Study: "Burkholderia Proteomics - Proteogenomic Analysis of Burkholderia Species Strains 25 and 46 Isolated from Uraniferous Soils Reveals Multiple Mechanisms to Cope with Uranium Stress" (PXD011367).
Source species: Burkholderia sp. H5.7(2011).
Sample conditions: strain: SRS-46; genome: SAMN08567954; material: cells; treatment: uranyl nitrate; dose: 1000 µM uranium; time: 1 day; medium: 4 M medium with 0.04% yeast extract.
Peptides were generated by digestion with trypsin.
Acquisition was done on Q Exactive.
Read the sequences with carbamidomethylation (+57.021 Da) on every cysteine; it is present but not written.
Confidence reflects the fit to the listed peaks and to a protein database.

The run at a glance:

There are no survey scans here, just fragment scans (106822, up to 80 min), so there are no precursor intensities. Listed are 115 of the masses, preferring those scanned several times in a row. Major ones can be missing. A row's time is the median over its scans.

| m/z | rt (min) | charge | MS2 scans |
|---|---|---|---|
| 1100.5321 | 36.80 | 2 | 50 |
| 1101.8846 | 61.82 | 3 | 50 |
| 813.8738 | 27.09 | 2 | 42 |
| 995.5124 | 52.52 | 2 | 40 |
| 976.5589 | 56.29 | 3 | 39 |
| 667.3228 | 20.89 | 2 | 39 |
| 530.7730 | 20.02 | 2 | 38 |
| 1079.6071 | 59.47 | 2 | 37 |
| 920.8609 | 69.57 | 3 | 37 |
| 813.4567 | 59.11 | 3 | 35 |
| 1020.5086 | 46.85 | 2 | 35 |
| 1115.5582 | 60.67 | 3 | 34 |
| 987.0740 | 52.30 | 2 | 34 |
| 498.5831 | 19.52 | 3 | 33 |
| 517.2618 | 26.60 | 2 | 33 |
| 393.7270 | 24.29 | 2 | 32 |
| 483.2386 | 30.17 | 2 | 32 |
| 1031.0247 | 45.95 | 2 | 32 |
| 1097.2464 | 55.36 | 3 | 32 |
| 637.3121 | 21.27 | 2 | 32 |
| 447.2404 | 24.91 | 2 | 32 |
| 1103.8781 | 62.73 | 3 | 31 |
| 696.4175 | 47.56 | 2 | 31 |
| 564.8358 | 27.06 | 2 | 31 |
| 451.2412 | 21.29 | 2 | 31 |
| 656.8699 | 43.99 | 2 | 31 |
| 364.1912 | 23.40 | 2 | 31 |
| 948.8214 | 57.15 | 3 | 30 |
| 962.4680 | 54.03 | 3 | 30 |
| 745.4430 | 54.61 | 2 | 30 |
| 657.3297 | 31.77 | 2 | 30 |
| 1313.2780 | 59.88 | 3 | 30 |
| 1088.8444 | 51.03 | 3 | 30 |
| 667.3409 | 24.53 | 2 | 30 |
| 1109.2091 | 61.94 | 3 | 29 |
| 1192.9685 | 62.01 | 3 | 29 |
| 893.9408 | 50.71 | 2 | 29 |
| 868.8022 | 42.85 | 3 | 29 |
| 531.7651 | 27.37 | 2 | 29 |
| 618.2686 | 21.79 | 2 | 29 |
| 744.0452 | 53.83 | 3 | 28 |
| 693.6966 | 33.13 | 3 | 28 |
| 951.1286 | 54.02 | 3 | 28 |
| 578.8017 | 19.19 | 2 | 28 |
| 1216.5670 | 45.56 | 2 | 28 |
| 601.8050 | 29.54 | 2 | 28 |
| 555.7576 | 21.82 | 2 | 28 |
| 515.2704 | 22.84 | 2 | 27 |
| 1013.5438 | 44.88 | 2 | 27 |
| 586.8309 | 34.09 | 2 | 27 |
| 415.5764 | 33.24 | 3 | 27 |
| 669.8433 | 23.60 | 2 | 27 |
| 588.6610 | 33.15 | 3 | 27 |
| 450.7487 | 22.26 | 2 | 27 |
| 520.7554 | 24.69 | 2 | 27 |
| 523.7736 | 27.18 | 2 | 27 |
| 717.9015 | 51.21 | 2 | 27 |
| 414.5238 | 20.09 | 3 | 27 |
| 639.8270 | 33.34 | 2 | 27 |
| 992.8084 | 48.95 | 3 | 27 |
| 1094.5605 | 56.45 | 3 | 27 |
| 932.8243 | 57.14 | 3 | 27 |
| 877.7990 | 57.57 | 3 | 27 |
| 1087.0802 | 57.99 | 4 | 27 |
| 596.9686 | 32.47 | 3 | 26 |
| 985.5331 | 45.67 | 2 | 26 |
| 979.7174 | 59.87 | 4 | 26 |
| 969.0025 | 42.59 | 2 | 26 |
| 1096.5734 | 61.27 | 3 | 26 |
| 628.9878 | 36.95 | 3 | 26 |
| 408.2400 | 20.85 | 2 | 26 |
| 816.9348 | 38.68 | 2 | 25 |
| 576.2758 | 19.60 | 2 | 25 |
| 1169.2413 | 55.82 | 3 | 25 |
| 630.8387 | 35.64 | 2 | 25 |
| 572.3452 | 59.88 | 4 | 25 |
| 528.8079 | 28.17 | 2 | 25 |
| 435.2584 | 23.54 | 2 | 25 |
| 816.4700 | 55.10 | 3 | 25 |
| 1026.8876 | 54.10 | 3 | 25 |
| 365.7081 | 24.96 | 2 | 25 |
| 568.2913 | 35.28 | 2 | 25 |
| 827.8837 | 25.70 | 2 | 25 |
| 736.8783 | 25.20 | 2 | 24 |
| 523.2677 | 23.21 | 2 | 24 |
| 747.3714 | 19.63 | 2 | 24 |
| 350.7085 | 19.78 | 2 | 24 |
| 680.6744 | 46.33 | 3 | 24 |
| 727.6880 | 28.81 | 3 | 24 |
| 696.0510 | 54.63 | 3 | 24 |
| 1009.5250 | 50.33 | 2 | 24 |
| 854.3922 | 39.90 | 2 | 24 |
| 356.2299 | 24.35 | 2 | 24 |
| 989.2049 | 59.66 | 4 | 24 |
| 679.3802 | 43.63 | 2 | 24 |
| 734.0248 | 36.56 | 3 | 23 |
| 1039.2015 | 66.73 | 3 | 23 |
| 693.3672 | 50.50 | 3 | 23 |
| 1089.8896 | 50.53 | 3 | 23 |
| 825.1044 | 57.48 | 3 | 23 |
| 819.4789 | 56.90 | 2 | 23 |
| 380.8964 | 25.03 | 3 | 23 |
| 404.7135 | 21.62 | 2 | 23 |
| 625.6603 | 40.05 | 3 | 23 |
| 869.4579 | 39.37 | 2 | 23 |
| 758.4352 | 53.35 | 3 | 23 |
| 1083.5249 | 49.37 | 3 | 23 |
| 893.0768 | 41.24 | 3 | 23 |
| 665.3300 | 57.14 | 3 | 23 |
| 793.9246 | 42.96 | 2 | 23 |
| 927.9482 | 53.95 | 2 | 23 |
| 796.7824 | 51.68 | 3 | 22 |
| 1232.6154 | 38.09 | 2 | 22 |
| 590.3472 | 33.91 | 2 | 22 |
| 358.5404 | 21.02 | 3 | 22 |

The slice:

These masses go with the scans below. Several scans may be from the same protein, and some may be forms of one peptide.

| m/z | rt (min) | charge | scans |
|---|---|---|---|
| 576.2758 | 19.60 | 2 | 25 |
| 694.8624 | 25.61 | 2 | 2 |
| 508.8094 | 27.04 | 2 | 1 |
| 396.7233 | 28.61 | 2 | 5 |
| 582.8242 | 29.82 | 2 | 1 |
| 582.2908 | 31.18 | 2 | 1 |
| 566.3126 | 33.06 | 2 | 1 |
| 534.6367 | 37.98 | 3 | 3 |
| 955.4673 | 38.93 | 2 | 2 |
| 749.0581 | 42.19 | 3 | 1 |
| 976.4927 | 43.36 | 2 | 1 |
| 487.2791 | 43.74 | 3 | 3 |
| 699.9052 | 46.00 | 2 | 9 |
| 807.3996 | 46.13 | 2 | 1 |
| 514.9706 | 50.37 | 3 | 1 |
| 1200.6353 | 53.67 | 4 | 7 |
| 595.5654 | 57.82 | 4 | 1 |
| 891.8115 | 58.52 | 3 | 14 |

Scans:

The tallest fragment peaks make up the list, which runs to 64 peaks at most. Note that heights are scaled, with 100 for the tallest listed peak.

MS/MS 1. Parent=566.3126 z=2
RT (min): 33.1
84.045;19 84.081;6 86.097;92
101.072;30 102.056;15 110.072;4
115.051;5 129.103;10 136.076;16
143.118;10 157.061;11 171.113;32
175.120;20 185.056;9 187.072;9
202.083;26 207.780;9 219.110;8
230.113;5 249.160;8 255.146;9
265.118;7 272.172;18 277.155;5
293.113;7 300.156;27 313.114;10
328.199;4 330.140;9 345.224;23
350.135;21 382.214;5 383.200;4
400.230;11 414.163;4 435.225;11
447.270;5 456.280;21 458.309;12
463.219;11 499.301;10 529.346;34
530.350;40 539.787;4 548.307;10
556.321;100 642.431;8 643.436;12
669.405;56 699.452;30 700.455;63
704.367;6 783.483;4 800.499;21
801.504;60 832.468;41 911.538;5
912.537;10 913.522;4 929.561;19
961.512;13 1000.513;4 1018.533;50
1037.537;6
Likeliest peptide: IGEYLGVQPR
Reliability: almost certain, 99%
Competing matches: none found
From: Alpha/beta hydrolase (JAO13_03955, A0A8I1ALX8, Burkholderia cepacia)
Matched peaks: 84.045 is imm. E-H2O, 86.097 is imm. L/I, 101.072 is imm. Q, 102.056 is imm. E, 136.076 is imm. Y, 143.118 is a2+, 171.113 is b2+, 175.120 is y1+, 187.072 is GE internal, 249.160 is YL-CO internal, 255.146 is y2-NH3+, 265.118 is EY-CO internal, 272.172 is y2+, 277.155 is YL internal, 293.113 is EY internal, 300.156 is b3+, 350.135 is GEY internal, 383.200 is y3-NH3+, 400.230 is y3+, 435.225 is a4+, 463.219 is b4+, 499.301 is y4+, 556.321 is y5+, 669.405 is y6+, 832.468 is y7+, 961.512 is y8+, 1018.533 is y9+
Probable co-eluting peptide: SNQTGIAIGLR (2+), giving 202.083 is b2+, 330.140 is b3+, 345.224 is y3+, 458.309 is y4+, 529.346 is y5+, 642.431 is y6+, 699.452 is y7+, 800.499 is y8+

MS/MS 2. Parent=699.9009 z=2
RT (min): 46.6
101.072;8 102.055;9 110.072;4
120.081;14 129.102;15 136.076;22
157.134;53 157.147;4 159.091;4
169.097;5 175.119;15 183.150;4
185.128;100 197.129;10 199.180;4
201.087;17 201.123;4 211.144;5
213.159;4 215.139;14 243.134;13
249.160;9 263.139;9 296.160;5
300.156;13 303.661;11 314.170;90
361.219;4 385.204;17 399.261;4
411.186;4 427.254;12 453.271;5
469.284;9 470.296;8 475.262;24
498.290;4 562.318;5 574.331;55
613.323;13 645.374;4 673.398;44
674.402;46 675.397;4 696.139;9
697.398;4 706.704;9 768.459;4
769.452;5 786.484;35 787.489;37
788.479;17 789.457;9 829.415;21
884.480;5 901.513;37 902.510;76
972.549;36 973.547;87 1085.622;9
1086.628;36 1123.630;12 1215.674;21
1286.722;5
Likeliest peptide: LAELADLVVNRVS
Reliability: almost certain, 99%
Competing matches: none found
From: Geranyl transferase (WS90_27395, A0A118KDX6, Burkholderia cepacia)
Matched peaks: 102.055 is imm. E, 157.134 is a2+, 185.128 is b2+, 201.087 is AE internal, 213.159 is LV internal, 215.139 is EL-CO internal, 243.134 is EL internal, 296.160 is b3-H2O+, 300.156 is LAD internal, 314.170 is b3+, 361.219 is y3+, 399.261 is a4+, 427.254 is b4+, 469.284 is VVNR internal, 470.296 is a5+, 475.262 is y4+, 498.290 is b5+, 574.331 is y5+, 613.323 is b6+, 673.398 is y6+, 769.452 is y7-NH3+, 786.484 is y7+, 884.480 is y8-NH3+, 901.513 is y8+, 972.549 is y9+, 1085.622 is y10+

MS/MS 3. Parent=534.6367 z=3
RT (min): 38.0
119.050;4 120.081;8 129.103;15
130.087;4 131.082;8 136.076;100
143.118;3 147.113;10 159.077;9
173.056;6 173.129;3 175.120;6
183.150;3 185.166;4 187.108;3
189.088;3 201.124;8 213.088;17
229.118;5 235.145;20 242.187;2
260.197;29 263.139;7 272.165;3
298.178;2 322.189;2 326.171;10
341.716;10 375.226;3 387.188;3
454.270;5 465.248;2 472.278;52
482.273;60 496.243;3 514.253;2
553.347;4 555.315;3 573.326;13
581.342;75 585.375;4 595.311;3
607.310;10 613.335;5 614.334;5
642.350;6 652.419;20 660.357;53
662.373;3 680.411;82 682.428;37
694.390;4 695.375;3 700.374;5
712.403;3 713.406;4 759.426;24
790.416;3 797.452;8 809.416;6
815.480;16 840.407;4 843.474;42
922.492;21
Likeliest peptide: RPIDVVYVSTPDLK
Reliability: almost certain, 99%
Competing matches: none found
From: Transcriptional regulator (WJ53_10250, A0AB73FWW8, Burkholderia ubonensis)
Matched peaks: 129.103 is y1-H2O+, 130.087 is y1-NH3+, 136.076 is imm. Y, 147.113 is y1+, 175.120 is b3-H2O++, 187.108 is VS internal, 189.088 is ST internal, 201.124 is ID-CO internal, 213.088 is PD internal, 229.118 is ID internal, 235.145 is VY-CO internal, 242.187 is y2-H2O+, 260.197 is y2+, 263.139 is VY internal, 326.171 is PID internal, 375.226 is y3+, 454.270 is y4-H2O+, 465.248 is b4-NH3+, 472.278 is y4+, 482.273 is b4+, 553.347 is a5+, 555.315 is y5-H2O+, 573.326 is y5+, 581.342 is b5+, 642.350 is y6-H2O+, 652.419 is a6+, 660.357 is y6+, 680.411 is b6+, 759.426 is y7+, 815.480 is a7+, 843.474 is b7+, 922.492 is y8+

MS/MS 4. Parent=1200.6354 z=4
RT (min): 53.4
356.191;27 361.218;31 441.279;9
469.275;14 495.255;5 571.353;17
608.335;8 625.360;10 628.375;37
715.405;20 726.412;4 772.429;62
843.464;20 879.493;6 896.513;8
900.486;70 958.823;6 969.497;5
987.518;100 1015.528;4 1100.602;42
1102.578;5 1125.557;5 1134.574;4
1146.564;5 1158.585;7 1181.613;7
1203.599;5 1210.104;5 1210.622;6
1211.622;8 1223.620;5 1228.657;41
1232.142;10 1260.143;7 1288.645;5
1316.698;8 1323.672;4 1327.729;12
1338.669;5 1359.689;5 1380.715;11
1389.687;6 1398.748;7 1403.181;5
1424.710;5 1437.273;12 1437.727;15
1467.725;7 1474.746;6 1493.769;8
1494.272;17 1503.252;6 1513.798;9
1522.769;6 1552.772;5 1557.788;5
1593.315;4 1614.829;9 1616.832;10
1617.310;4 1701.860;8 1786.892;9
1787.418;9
Likeliest peptide: no confident match

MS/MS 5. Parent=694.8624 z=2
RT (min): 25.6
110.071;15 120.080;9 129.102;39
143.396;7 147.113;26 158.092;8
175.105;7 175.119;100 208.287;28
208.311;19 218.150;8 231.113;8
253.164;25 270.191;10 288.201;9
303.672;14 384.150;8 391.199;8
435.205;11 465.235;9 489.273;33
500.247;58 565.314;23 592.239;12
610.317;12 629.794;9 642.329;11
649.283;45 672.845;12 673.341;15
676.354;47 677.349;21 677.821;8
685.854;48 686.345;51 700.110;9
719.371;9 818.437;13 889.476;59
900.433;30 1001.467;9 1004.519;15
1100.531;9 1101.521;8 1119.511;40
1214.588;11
Likeliest peptide: LRDDAVTETVNR
Reliability: almost certain, 99%
Competing matches: none found
From: Aspartyl/glutamyl-tRNA(Asn/Gln) amidotransferase subunit C (gatC, A0A107FUZ1, Burkholderia ubonensis)
Matched peaks: 158.092 is y1-NH3+, 175.119 is y1+, 253.164 is b2-NH3+, 270.191 is b2+, 489.273 is y4+, 500.247 is b4+, 629.794 is y11-NH3++, 685.854 is precursor-H2O++, 686.345 is precursor-NH3++, 719.371 is y6+, 818.437 is y7+, 889.476 is y8+, 900.433 is b8+, 1004.519 is y9+, 1101.521 is y10-H2O+, 1119.511 is y10+, 1214.588 is b11+

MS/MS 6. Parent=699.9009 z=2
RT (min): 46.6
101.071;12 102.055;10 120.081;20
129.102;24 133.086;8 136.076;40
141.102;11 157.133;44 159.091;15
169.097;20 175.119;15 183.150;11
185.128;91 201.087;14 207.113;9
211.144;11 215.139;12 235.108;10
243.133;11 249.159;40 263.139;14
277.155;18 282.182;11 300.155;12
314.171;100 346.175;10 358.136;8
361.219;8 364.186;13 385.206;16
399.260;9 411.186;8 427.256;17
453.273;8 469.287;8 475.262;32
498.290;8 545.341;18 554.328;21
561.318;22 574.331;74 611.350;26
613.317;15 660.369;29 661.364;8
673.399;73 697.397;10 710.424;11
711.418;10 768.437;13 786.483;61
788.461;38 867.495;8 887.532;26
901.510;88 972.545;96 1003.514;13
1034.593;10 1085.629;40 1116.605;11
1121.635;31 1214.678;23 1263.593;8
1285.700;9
The same precursor as scan 2 and at about the same time. The peaks in common include scan 2's y3+, y4+, y5+, y6+, y7+, y8+, y9+ and y10+.
Likeliest peptide: LAELADLVVNRVS
Reliability: almost certain, 99%
Competing matches: none found
From: Geranyl transferase (WS90_27395, A0A118KDX6, Burkholderia cepacia)
Matched peaks: 102.055 is imm. E, 157.133 is a2+, 185.128 is b2+, 201.087 is AE internal, 215.139 is EL-CO internal, 243.133 is EL internal, 300.155 is LAD internal, 314.171 is b3+, 361.219 is y3+, 385.206 is AELA internal, 399.260 is a4+, 427.256 is b4+, 469.287 is VVNR internal, 475.262 is y4+, 498.290 is b5+, 574.331 is y5+, 613.317 is b6+, 673.399 is y6+, 786.483 is y7+, 901.510 is y8+, 972.545 is y9+, 1085.629 is y10+, 1214.678 is y11+, 1285.700 is y12+
Probable co-eluting peptide: YLSFVKDVLASR (2+), giving 175.119 is y1+, 277.155 is b2+, 364.186 is b3+, 545.341 is y5+, 660.369 is y6+, 788.461 is y7+, 887.532 is y8+, 1034.593 is y9+, 1121.635 is y10+

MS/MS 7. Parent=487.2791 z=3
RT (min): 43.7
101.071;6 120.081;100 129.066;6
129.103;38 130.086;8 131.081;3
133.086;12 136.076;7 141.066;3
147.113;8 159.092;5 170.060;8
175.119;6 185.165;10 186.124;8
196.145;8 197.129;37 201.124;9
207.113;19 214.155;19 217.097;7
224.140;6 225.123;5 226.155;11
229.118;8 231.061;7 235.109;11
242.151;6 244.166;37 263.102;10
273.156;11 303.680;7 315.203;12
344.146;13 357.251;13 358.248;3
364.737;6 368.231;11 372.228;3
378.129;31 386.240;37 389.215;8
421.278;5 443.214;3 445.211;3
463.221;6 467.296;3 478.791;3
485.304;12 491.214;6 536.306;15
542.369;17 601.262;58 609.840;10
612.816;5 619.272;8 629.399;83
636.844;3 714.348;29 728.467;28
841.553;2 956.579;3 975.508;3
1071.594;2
Likeliest peptide: QLFDDLVSGKLPK
Reliability: almost certain, 99%
Competing matches: none found
From: TetR family transcriptional regulator (WJ35_00700, A0A1B4L9A5, Burkholderia ubonensis)
Matched peaks: 101.071 is a1+, 120.081 is imm. F, 129.103 is y1-H2O+, 130.086 is y1-NH3+, 147.113 is y1+, 186.124 is GK internal, 201.124 is DL-CO internal, 214.155 is a2+, 224.140 is b2-H2O+, 225.123 is b2-NH3+, 226.155 is y2-H2O+, 229.118 is DL internal, 231.061 is DD internal, 235.109 is FD-CO internal, 242.151 is b2+, 244.166 is y2+, 263.102 is FD internal, 273.156 is SGK internal, 315.203 is y6++, 344.146 is DDL internal, 357.251 is y3+, 364.737 is y7++, 378.129 is FDD internal, 386.240 is SGKL internal, 389.215 is b3+, 421.278 is y8++, 443.214 is DDLV internal, 478.791 is y9++, 491.214 is LFDD internal, 536.306 is y10++, 542.369 is y5+, 601.262 is b5-H2O+, 609.840 is y11++, 619.272 is b5+, 629.399 is y6+, 714.348 is b6-H2O+, 728.467 is y7+, 841.553 is y8+, 956.579 is y9+

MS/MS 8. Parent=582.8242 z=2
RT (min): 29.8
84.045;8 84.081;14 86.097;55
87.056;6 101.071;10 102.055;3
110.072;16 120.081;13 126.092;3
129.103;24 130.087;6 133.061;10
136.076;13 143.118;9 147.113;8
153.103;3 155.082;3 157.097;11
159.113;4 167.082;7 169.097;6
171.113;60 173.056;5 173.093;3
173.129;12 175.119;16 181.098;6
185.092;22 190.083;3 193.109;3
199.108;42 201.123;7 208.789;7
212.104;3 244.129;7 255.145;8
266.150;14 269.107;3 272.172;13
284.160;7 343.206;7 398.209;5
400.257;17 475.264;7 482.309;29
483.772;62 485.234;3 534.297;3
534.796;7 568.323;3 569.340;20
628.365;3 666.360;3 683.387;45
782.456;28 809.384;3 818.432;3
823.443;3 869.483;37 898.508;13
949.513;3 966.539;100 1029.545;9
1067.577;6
Likeliest peptide: PTPSVNSPIPR
Reliability: about even, 40%
Competing matches: PTSPVNSPIPR (less likely, 35%)
The order of two neighbouring residues is in doubt.
Matched peaks for the first candidate: 86.097 is imm. L/I, 87.056 is imm. N, 157.097 is PS-CO internal, 167.082 is PS-H2O internal, 171.113 is a2+, 175.119 is y1+, 181.098 is b2-H2O+, 185.092 is PS internal, 199.108 is b2+, 255.145 is y2-NH3+, 266.150 is PSV-H2O internal, 272.172 is y2+, 284.160 is PSV internal, 475.264 is y9-NH3++, 482.309 is y4+, 483.772 is y9++, 485.234 is PSVNS internal, 534.297 is y10++, 569.340 is y5+, 666.360 is y6-NH3+, 683.387 is y6+, 782.456 is y7+, 869.483 is y8+, 949.513 is y9-NH3+, 966.539 is y9+, 1067.577 is y10+

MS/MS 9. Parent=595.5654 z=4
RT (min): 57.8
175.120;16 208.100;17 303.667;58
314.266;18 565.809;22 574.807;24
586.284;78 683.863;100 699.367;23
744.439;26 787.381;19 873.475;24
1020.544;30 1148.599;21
Likeliest peptide: NKDDIINSIFAQFEQAIEKR
Reliability: highly likely, 90%
Competing matches: none found
From: TetR family transcriptional regulator (WJ35_00700, A0A1B4L9A5, Burkholderia ubonensis)
Matched peaks: 175.120 is y1+, 565.809 is y9-H2O++, 574.807 is y9++, 586.284 is b5+, 683.863 is y11++, 699.367 is b6+, 744.439 is y6+, 873.475 is y7+, 1020.544 is y8+, 1148.599 is y9+

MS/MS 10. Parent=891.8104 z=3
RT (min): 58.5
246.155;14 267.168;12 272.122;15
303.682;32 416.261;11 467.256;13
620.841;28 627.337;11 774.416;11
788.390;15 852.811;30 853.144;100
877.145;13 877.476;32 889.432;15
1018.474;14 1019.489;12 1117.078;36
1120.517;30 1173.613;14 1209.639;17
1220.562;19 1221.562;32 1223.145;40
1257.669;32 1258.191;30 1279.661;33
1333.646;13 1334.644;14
Likeliest peptide: no peptide assigned

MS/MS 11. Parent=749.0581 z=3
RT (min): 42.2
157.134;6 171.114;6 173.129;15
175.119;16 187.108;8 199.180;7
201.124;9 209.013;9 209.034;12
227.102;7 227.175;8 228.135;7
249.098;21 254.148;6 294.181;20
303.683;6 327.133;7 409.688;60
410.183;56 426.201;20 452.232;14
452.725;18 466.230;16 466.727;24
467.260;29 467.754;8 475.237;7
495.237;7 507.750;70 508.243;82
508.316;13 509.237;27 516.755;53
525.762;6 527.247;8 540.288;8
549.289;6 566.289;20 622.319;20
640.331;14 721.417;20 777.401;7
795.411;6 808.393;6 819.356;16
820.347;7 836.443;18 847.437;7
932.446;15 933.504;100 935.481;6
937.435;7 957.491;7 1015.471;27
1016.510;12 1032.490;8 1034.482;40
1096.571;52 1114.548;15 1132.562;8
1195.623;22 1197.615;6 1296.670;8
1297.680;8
Likeliest peptide: QHFTHANLTVYPDNVTIFK
Reliability: highly likely, 90%
Competing matches: none found
From: ArtI protein (BW685_30145, A0A1R1J3P2, Burkholderia ubonensis)
Matched peaks: 173.129 is TV-CO internal, 201.124 is TV internal, 228.135 is NL internal, 249.098 is b2-NH3+, 294.181 is y2+, 409.688 is b7-H2O++, 410.183 is b7-NH3++, 426.201 is PDNV internal, 466.230 is b8-H2O++, 466.727 is b8-NH3++, 467.260 is y8++, 475.237 is b8++, 508.316 is y4+, 516.755 is b9-H2O++, 525.762 is b9++, 527.247 is PDNVT internal, 566.289 is b10-H2O++, 640.331 is y11-NH3++, 721.417 is y6+, 819.356 is b7-NH3+, 836.443 is y7+, 932.446 is b8-NH3+, 933.504 is y8+, 1032.490 is b9-H2O+, 1096.571 is y9+, 1132.562 is b10-NH3+, 1195.623 is y10+, 1296.670 is y11+, 1297.680 is y11+ isotope

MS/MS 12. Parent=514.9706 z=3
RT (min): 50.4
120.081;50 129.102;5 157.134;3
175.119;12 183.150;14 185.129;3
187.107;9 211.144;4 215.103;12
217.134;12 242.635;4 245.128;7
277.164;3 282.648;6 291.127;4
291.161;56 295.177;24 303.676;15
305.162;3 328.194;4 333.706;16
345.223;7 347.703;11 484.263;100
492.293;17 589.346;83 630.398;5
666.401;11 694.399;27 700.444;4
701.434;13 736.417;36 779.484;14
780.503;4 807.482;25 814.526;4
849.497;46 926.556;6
Likeliest peptide: VRGGNPLLFPFLGR
Reliability: almost certain, 99%
Competing matches: none found
From: Aldose epimerase (CO711_15220, A0ABN0Y8R8, Burkholderia cepacia)
Matched peaks: 120.081 is b2-NH3++, 175.119 is y1+, 183.150 is PL-CO internal, 211.144 is PL internal, 217.134 is FP-CO internal, 242.635 is b5++, 245.128 is FP internal, 282.648 is b6-NH3++, 291.161 is b6++, 295.177 is y5++, 328.194 is y3-NH3+, 345.223 is y3+, 347.703 is b7++, 484.263 is b5+, 492.293 is y4+, 589.346 is y5+, 666.401 is a7+, 694.399 is b7+, 736.417 is y6+, 779.484 is a8+, 807.482 is b8+, 849.497 is y7+

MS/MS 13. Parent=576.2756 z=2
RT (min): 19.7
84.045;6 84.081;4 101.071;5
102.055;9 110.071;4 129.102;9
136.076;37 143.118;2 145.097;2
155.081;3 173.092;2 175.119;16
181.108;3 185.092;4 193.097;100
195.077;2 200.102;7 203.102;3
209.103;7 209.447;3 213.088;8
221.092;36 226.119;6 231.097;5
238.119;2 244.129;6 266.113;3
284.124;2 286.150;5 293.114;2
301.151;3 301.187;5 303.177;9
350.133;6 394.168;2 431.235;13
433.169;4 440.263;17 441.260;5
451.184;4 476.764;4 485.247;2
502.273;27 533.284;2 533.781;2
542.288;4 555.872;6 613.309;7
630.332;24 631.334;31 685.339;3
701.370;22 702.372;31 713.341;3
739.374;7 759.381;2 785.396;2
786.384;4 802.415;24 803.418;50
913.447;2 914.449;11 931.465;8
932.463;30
Likeliest peptide: no reliable match

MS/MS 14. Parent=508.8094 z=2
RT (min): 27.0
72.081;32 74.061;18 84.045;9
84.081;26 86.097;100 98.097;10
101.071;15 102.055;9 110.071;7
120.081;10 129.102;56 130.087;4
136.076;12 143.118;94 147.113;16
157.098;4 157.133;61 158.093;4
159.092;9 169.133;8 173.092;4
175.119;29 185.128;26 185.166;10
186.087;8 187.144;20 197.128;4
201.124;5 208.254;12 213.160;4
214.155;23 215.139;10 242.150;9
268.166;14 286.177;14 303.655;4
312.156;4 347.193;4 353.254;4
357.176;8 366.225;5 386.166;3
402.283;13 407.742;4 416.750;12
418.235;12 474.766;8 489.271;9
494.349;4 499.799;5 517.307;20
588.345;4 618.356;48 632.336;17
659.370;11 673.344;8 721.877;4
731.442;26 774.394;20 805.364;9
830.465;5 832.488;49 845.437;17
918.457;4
Likeliest peptide: ALTLTDVKR
Reliability: almost certain, 99%
Competing matches: none found
From: Aspartyl/glutamyl-tRNA(Asn/Gln) amidotransferase subunit C (gatC, A0A107FUZ1, Burkholderia ubonensis)
Matched peaks: 72.081 is imm. V, 74.061 is imm. T, 84.081 is imm. K-NH3, 86.097 is imm. L/I, 157.133 is a2+, 158.093 is y1-NH3+, 175.119 is y1+, 185.128 is b2+, 187.144 is LT-CO internal, 197.128 is LT-H2O internal, 215.139 is LT internal, 268.166 is b3-H2O+, 286.177 is b3+, 366.225 is y6++, 402.283 is y3+, 407.742 is y7-H2O++, 416.750 is y7++, 499.799 is precursor-H2O++, 517.307 is y4+, 618.356 is y5+, 731.442 is y6+, 832.488 is y7+

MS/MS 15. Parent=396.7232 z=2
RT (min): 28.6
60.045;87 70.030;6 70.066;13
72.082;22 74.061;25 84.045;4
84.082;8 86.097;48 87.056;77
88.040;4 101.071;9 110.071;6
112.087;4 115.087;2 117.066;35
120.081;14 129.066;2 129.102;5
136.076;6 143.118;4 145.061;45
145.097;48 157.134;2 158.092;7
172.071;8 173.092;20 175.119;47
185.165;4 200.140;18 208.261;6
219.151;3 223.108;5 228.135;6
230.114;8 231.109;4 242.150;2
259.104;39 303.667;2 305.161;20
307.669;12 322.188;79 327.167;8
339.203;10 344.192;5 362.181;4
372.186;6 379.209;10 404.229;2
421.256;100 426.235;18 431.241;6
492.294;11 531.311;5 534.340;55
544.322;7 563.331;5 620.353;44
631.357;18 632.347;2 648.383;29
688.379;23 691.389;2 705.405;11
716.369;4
Likeliest peptide: TAGALFGR
Reliability: almost certain, 98%
Competing matches: none found
From: Sec-independent protein translocase protein TatB (tatB, A0AA88Z8I8, Burkholderia cepacia)
Matched peaks: 74.061 is a1+, 86.097 is imm. L/I, 112.087 is imm. R-NH3, 120.081 is imm. F, 145.097 is a2+, 158.092 is y1-NH3+, 173.092 is b2+, 175.119 is y1+, 230.114 is b3+, 242.150 is GAL internal, 362.181 is y3-NH3+, 379.209 is y3+, 492.294 is y4+, 563.331 is y5+, 620.353 is y6+, 691.389 is y7+

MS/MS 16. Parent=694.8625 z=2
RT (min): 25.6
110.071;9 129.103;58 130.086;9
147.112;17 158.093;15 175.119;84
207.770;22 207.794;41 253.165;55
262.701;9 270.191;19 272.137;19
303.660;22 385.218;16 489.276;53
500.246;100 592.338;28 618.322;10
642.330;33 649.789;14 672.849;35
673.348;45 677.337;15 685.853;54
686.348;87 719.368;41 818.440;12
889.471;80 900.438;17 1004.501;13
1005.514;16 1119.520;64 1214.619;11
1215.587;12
The same precursor as scan 5 and at about the same time. The peaks in common include scan 5's b8+, y1+, y4+, y6+, y7+, y8+, y9+ and y10+.
Likeliest peptide: LRDDAVTETVNR
Reliability: almost certain, 99%
Competing matches: none found
From: Aspartyl/glutamyl-tRNA(Asn/Gln) amidotransferase subunit C (gatC, A0A107FUZ1, Burkholderia ubonensis)
Matched peaks: 158.093 is y1-NH3+, 175.119 is y1+, 253.165 is b2-NH3+, 270.191 is b2+, 272.137 is y2-NH3+, 385.218 is b3+, 489.276 is y4+, 500.246 is b4+, 618.322 is y5+, 685.853 is precursor-H2O++, 686.348 is precursor-NH3++, 719.368 is y6+, 818.440 is y7+, 889.471 is y8+, 900.438 is b8+, 1004.501 is y9+, 1119.520 is y10+

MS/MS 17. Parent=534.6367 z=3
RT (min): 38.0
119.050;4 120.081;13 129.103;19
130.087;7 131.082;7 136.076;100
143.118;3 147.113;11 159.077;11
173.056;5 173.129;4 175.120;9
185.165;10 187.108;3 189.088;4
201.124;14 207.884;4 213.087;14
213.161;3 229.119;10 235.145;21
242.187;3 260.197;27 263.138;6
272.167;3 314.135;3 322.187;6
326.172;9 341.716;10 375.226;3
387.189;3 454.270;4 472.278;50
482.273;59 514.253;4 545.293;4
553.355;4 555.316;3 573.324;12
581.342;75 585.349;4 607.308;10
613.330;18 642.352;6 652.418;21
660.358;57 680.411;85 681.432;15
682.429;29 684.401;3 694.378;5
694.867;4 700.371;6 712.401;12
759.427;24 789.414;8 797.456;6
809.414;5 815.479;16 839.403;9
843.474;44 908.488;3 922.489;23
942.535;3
Same precursor as scan 3 and at about the same time. The peaks in common include that scan's y1+, y2+, y3+, y4+, y5+, y6+, y7+ and y8+.
Likeliest peptide: RPIDVVYVSTPDLK
Reliability: almost certain, 99%
Competing matches: none found
From: Transcriptional regulator (WJ53_10250, A0AB73FWW8, Burkholderia ubonensis)
Matched peaks: 129.103 is y1-H2O+, 130.087 is y1-NH3+, 136.076 is imm. Y, 147.113 is y1+, 175.120 is b3-H2O++, 187.108 is VS internal, 189.088 is ST internal, 201.124 is ID-CO internal, 213.087 is PD internal, 229.119 is ID internal, 235.145 is VY-CO internal, 242.187 is y2-H2O+, 260.197 is y2+, 263.138 is VY internal, 314.135 is TPD internal, 326.172 is PID internal, 375.226 is y3+, 454.270 is y4-H2O+, 472.278 is y4+, 482.273 is b4+, 555.316 is y5-H2O+, 573.324 is y5+, 581.342 is b5+, 642.352 is y6-H2O+, 652.418 is a6+, 660.358 is y6+, 680.411 is b6+, 759.427 is y7+, 815.479 is a7+, 843.474 is b7+, 922.489 is y8+, 942.535 is b8+

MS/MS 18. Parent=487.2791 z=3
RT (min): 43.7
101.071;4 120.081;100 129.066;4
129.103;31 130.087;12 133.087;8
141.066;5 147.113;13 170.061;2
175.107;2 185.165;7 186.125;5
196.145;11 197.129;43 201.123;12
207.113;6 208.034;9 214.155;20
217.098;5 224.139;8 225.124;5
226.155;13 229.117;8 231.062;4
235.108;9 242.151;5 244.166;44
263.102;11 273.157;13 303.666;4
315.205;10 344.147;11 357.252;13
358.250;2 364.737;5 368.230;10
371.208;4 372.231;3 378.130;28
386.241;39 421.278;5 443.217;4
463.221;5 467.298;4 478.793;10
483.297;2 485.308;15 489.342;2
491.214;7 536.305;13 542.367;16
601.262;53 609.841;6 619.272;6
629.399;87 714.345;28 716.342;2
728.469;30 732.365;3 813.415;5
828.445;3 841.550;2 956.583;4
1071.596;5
Same precursor as scan 7 and at about the same time. Shared peaks include scan 7's y7+, y7++, y8+, y8++, y9+, y9++, y10++ and y11++.
Likeliest peptide: QLFDDLVSGKLPK
Reliability: almost certain, 99%
Competing matches: none found
From: TetR family transcriptional regulator (WJ35_00700, A0A1B4L9A5, Burkholderia ubonensis)
Matched peaks: 101.071 is a1+, 120.081 is imm. F, 129.103 is y1-H2O+, 130.087 is y1-NH3+, 147.113 is y1+, 186.125 is GK internal, 201.123 is DL-CO internal, 214.155 is a2+, 224.139 is b2-H2O+, 225.124 is b2-NH3+, 226.155 is y2-H2O+, 229.117 is DL internal, 231.062 is DD internal, 235.108 is FD-CO internal, 242.151 is b2+, 244.166 is y2+, 263.102 is FD internal, 273.157 is SGK internal, 315.205 is y6++, 344.147 is DDL internal, 357.252 is y3+, 364.737 is y7++, 371.208 is b3-H2O+, 378.130 is FDD internal, 386.241 is SGKL internal, 421.278 is y8++, 443.217 is DDLV internal, 478.793 is y9++, 491.214 is LFDD internal, 536.305 is y10++, 542.367 is y5+, 601.262 is b5-H2O+, 609.841 is y11++, 619.272 is b5+, 629.399 is y6+, 714.345 is b6-H2O+, 728.469 is y7+, 732.365 is b6+, 813.415 is b7-H2O+, 841.550 is y8+, 956.583 is y9+, 1071.596 is y10+

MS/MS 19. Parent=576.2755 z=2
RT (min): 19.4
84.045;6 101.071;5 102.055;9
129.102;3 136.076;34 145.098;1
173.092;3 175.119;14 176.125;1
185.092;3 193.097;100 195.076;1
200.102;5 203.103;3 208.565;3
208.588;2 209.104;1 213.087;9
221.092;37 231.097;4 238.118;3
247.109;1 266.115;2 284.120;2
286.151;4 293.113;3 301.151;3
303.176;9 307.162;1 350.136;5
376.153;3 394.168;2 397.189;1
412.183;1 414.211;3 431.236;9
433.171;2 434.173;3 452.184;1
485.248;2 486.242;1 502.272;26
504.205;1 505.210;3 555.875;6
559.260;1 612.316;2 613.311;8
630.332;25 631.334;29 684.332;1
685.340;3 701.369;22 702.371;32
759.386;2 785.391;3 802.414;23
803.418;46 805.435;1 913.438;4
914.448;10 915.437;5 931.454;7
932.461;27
Likeliest peptide: unidentified

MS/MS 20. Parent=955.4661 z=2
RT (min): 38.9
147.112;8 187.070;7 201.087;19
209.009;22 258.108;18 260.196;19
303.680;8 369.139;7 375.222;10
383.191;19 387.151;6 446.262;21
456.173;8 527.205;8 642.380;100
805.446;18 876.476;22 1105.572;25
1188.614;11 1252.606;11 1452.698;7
Likeliest peptide: no reliable match

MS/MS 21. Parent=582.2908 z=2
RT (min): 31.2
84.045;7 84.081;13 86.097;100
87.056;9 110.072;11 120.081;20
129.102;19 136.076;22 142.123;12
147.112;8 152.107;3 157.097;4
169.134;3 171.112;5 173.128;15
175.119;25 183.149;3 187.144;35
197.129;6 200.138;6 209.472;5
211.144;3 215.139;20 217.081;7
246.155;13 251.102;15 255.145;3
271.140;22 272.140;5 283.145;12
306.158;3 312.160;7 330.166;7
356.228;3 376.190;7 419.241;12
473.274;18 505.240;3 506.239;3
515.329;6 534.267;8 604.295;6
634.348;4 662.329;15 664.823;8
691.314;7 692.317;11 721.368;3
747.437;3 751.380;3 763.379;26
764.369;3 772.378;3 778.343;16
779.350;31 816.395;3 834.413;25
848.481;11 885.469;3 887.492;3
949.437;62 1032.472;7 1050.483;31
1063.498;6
Likeliest peptide: ITDATQDLMR
Reliability: almost certain, 99%
Competing matches: none found
From: VacJ like lipofamily protein (DM43_2046, A0AA88Z228, Burkholderia cepacia)
Matched peaks: 84.045 is imm. Q-NH3, 86.097 is imm. L/I, 175.119 is y1+, 187.144 is a2+, 197.129 is b2-H2O+, 215.139 is b2+, 217.081 is TD internal, 306.158 is y2+, 312.160 is b3-H2O+, 330.166 is b3+, 419.241 is y3+, 534.267 is y4+, 662.329 is y5+, 763.379 is y6+, 816.395 is y7-H2O+, 834.413 is y7+, 949.437 is y8+, 1032.472 is y9-H2O+, 1050.483 is y9+

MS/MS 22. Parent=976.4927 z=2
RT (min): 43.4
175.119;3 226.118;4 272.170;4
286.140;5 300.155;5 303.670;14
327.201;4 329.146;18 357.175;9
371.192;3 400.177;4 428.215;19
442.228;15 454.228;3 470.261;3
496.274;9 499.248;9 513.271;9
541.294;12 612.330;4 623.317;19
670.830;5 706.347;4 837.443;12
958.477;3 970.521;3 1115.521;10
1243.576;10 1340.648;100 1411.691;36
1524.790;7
Likeliest peptide: AAVDAIAPGAYDTLPYTSR
Reliability: almost certain, 99%
Competing matches: none found
From: aconitate hydratase (acnD, A0ABM6P6A0, Burkholderia cepacia)
Matched peaks: 175.119 is y1+, 226.118 is APG internal, 286.140 is AVD internal, 300.155 is DAI internal, 357.175 is b4+, 371.192 is DAIA internal, 428.215 is b5+, 541.294 is b6+, 612.330 is b7+, 623.317 is y5+, 670.830 is y12++, 706.347 is y13++, 837.443 is b10+, 1115.521 is b12+, 1243.576 is y11+, 1340.648 is y12+, 1411.691 is y13+, 1524.790 is y14+

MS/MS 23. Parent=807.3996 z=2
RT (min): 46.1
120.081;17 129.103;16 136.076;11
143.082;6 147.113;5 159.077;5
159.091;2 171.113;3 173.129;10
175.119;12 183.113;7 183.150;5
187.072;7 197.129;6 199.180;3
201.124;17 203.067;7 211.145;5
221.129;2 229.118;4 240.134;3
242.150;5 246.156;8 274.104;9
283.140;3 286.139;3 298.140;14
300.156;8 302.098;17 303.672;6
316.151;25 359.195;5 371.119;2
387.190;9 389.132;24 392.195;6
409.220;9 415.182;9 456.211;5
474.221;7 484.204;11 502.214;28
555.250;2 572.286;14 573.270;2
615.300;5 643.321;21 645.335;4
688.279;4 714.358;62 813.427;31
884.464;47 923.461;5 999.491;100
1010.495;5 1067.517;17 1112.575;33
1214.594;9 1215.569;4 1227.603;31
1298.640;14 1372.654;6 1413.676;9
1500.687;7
Likeliest peptide: LSDADIDAVAAYYAR
Reliability: almost certain, 99%
Competing matches: none found
From: Cytochrome C (DPR02_37175, A0AAQ0F6D8, Burkholderia cepacia)
Matched peaks: 136.076 is imm. Y, 143.082 is AA internal, 159.077 is DA-CO internal, 171.113 is AV internal, 173.129 is a2+, 175.119 is y1+, 183.113 is b2-H2O+, 187.072 is DA internal, 201.124 is b2+, 203.067 is SD internal, 229.118 is DI internal, 242.150 is AVA internal, 246.156 is y2+, 274.104 is SDA internal, 286.139 is DAV internal, 298.140 is b3-H2O+, 300.156 is ADI internal, 302.098 is DAD internal, 316.151 is b3+, 359.195 is a4+, 387.190 is b4+, 389.132 is SDAD internal, 392.195 is y3-NH3+, 409.220 is y3+, 415.182 is DADI internal, 474.221 is a5+, 484.204 is b5-H2O+, 502.214 is b5+, 572.286 is y4+, 615.300 is b6+, 643.321 is y5+, 714.358 is y6+, 813.427 is y7+, 884.464 is y8+, 999.491 is y9+, 1112.575 is y10+, 1227.603 is y11+, 1298.640 is y12+, 1413.676 is y13+, 1500.687 is y14+

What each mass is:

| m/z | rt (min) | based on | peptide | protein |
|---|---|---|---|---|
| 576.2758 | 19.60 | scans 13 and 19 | unknown | - |
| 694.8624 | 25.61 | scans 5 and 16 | LRDDAVTETVNR | gatC |
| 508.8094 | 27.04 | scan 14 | ALTLTDVKR | gatC |
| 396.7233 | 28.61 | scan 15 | TAGALFGR | tatB |
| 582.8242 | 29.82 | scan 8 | PTPSVNSPIPR (only a guess) | - |
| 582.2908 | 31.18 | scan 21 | ITDATQDLMR | VacJ like lipofamily protein (A0AA88Z228) |
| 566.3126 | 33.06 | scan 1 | IGEYLGVQPR | Alpha/beta hydrolase (A0A8I1ALX8) |
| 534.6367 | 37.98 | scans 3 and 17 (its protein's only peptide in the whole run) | RPIDVVYVSTPDLK | Transcriptional regulator (A0AB73FWW8) (rests on one peptide) |
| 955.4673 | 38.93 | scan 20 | unknown | - |
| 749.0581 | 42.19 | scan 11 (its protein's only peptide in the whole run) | QHFTHANLTVYPDNVTIFK | ArtI protein (A0A1R1J3P2) (rests on one peptide) |
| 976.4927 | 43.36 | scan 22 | AAVDAIAPGAYDTLPYTSR | acnD |
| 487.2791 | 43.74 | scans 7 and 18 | QLFDDLVSGKLPK | TetR family transcriptional regulator (A0A1B4L9A5) |
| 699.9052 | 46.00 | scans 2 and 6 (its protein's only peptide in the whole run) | LAELADLVVNRVS | Geranyl transferase (A0A118KDX6) (rests on one peptide) |
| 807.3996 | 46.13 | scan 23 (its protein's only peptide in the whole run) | LSDADIDAVAAYYAR | Cytochrome C (A0AAQ0F6D8) (rests on one peptide) |
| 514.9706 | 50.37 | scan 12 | VRGGNPLLFPFLGR | Aldose epimerase (A0ABN0Y8R8) |
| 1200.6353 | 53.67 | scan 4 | unknown | - |
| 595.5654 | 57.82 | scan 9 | NKDDIINSIFAQFEQAIEKR | TetR family transcriptional regulator (A0A1B4L9A5) |
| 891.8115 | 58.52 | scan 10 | unknown | - |

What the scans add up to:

- Scans 5, 14 and 16: 2 peptides of Aspartyl/glutamyl-tRNA(Asn/Gln) amidotransferase subunit C (gatC, A0A107FUZ1, Burkholderia ubonensis). These scans cover residues 2-10 and 66-77 of its 99 residues.
- Scans 7, 9 and 18: 2 peptides of TetR family transcriptional regulator (WJ35_00700, A0A1B4L9A5, Burkholderia ubonensis). These scans cover residues 51-70 and 207-219 of its 247 residues.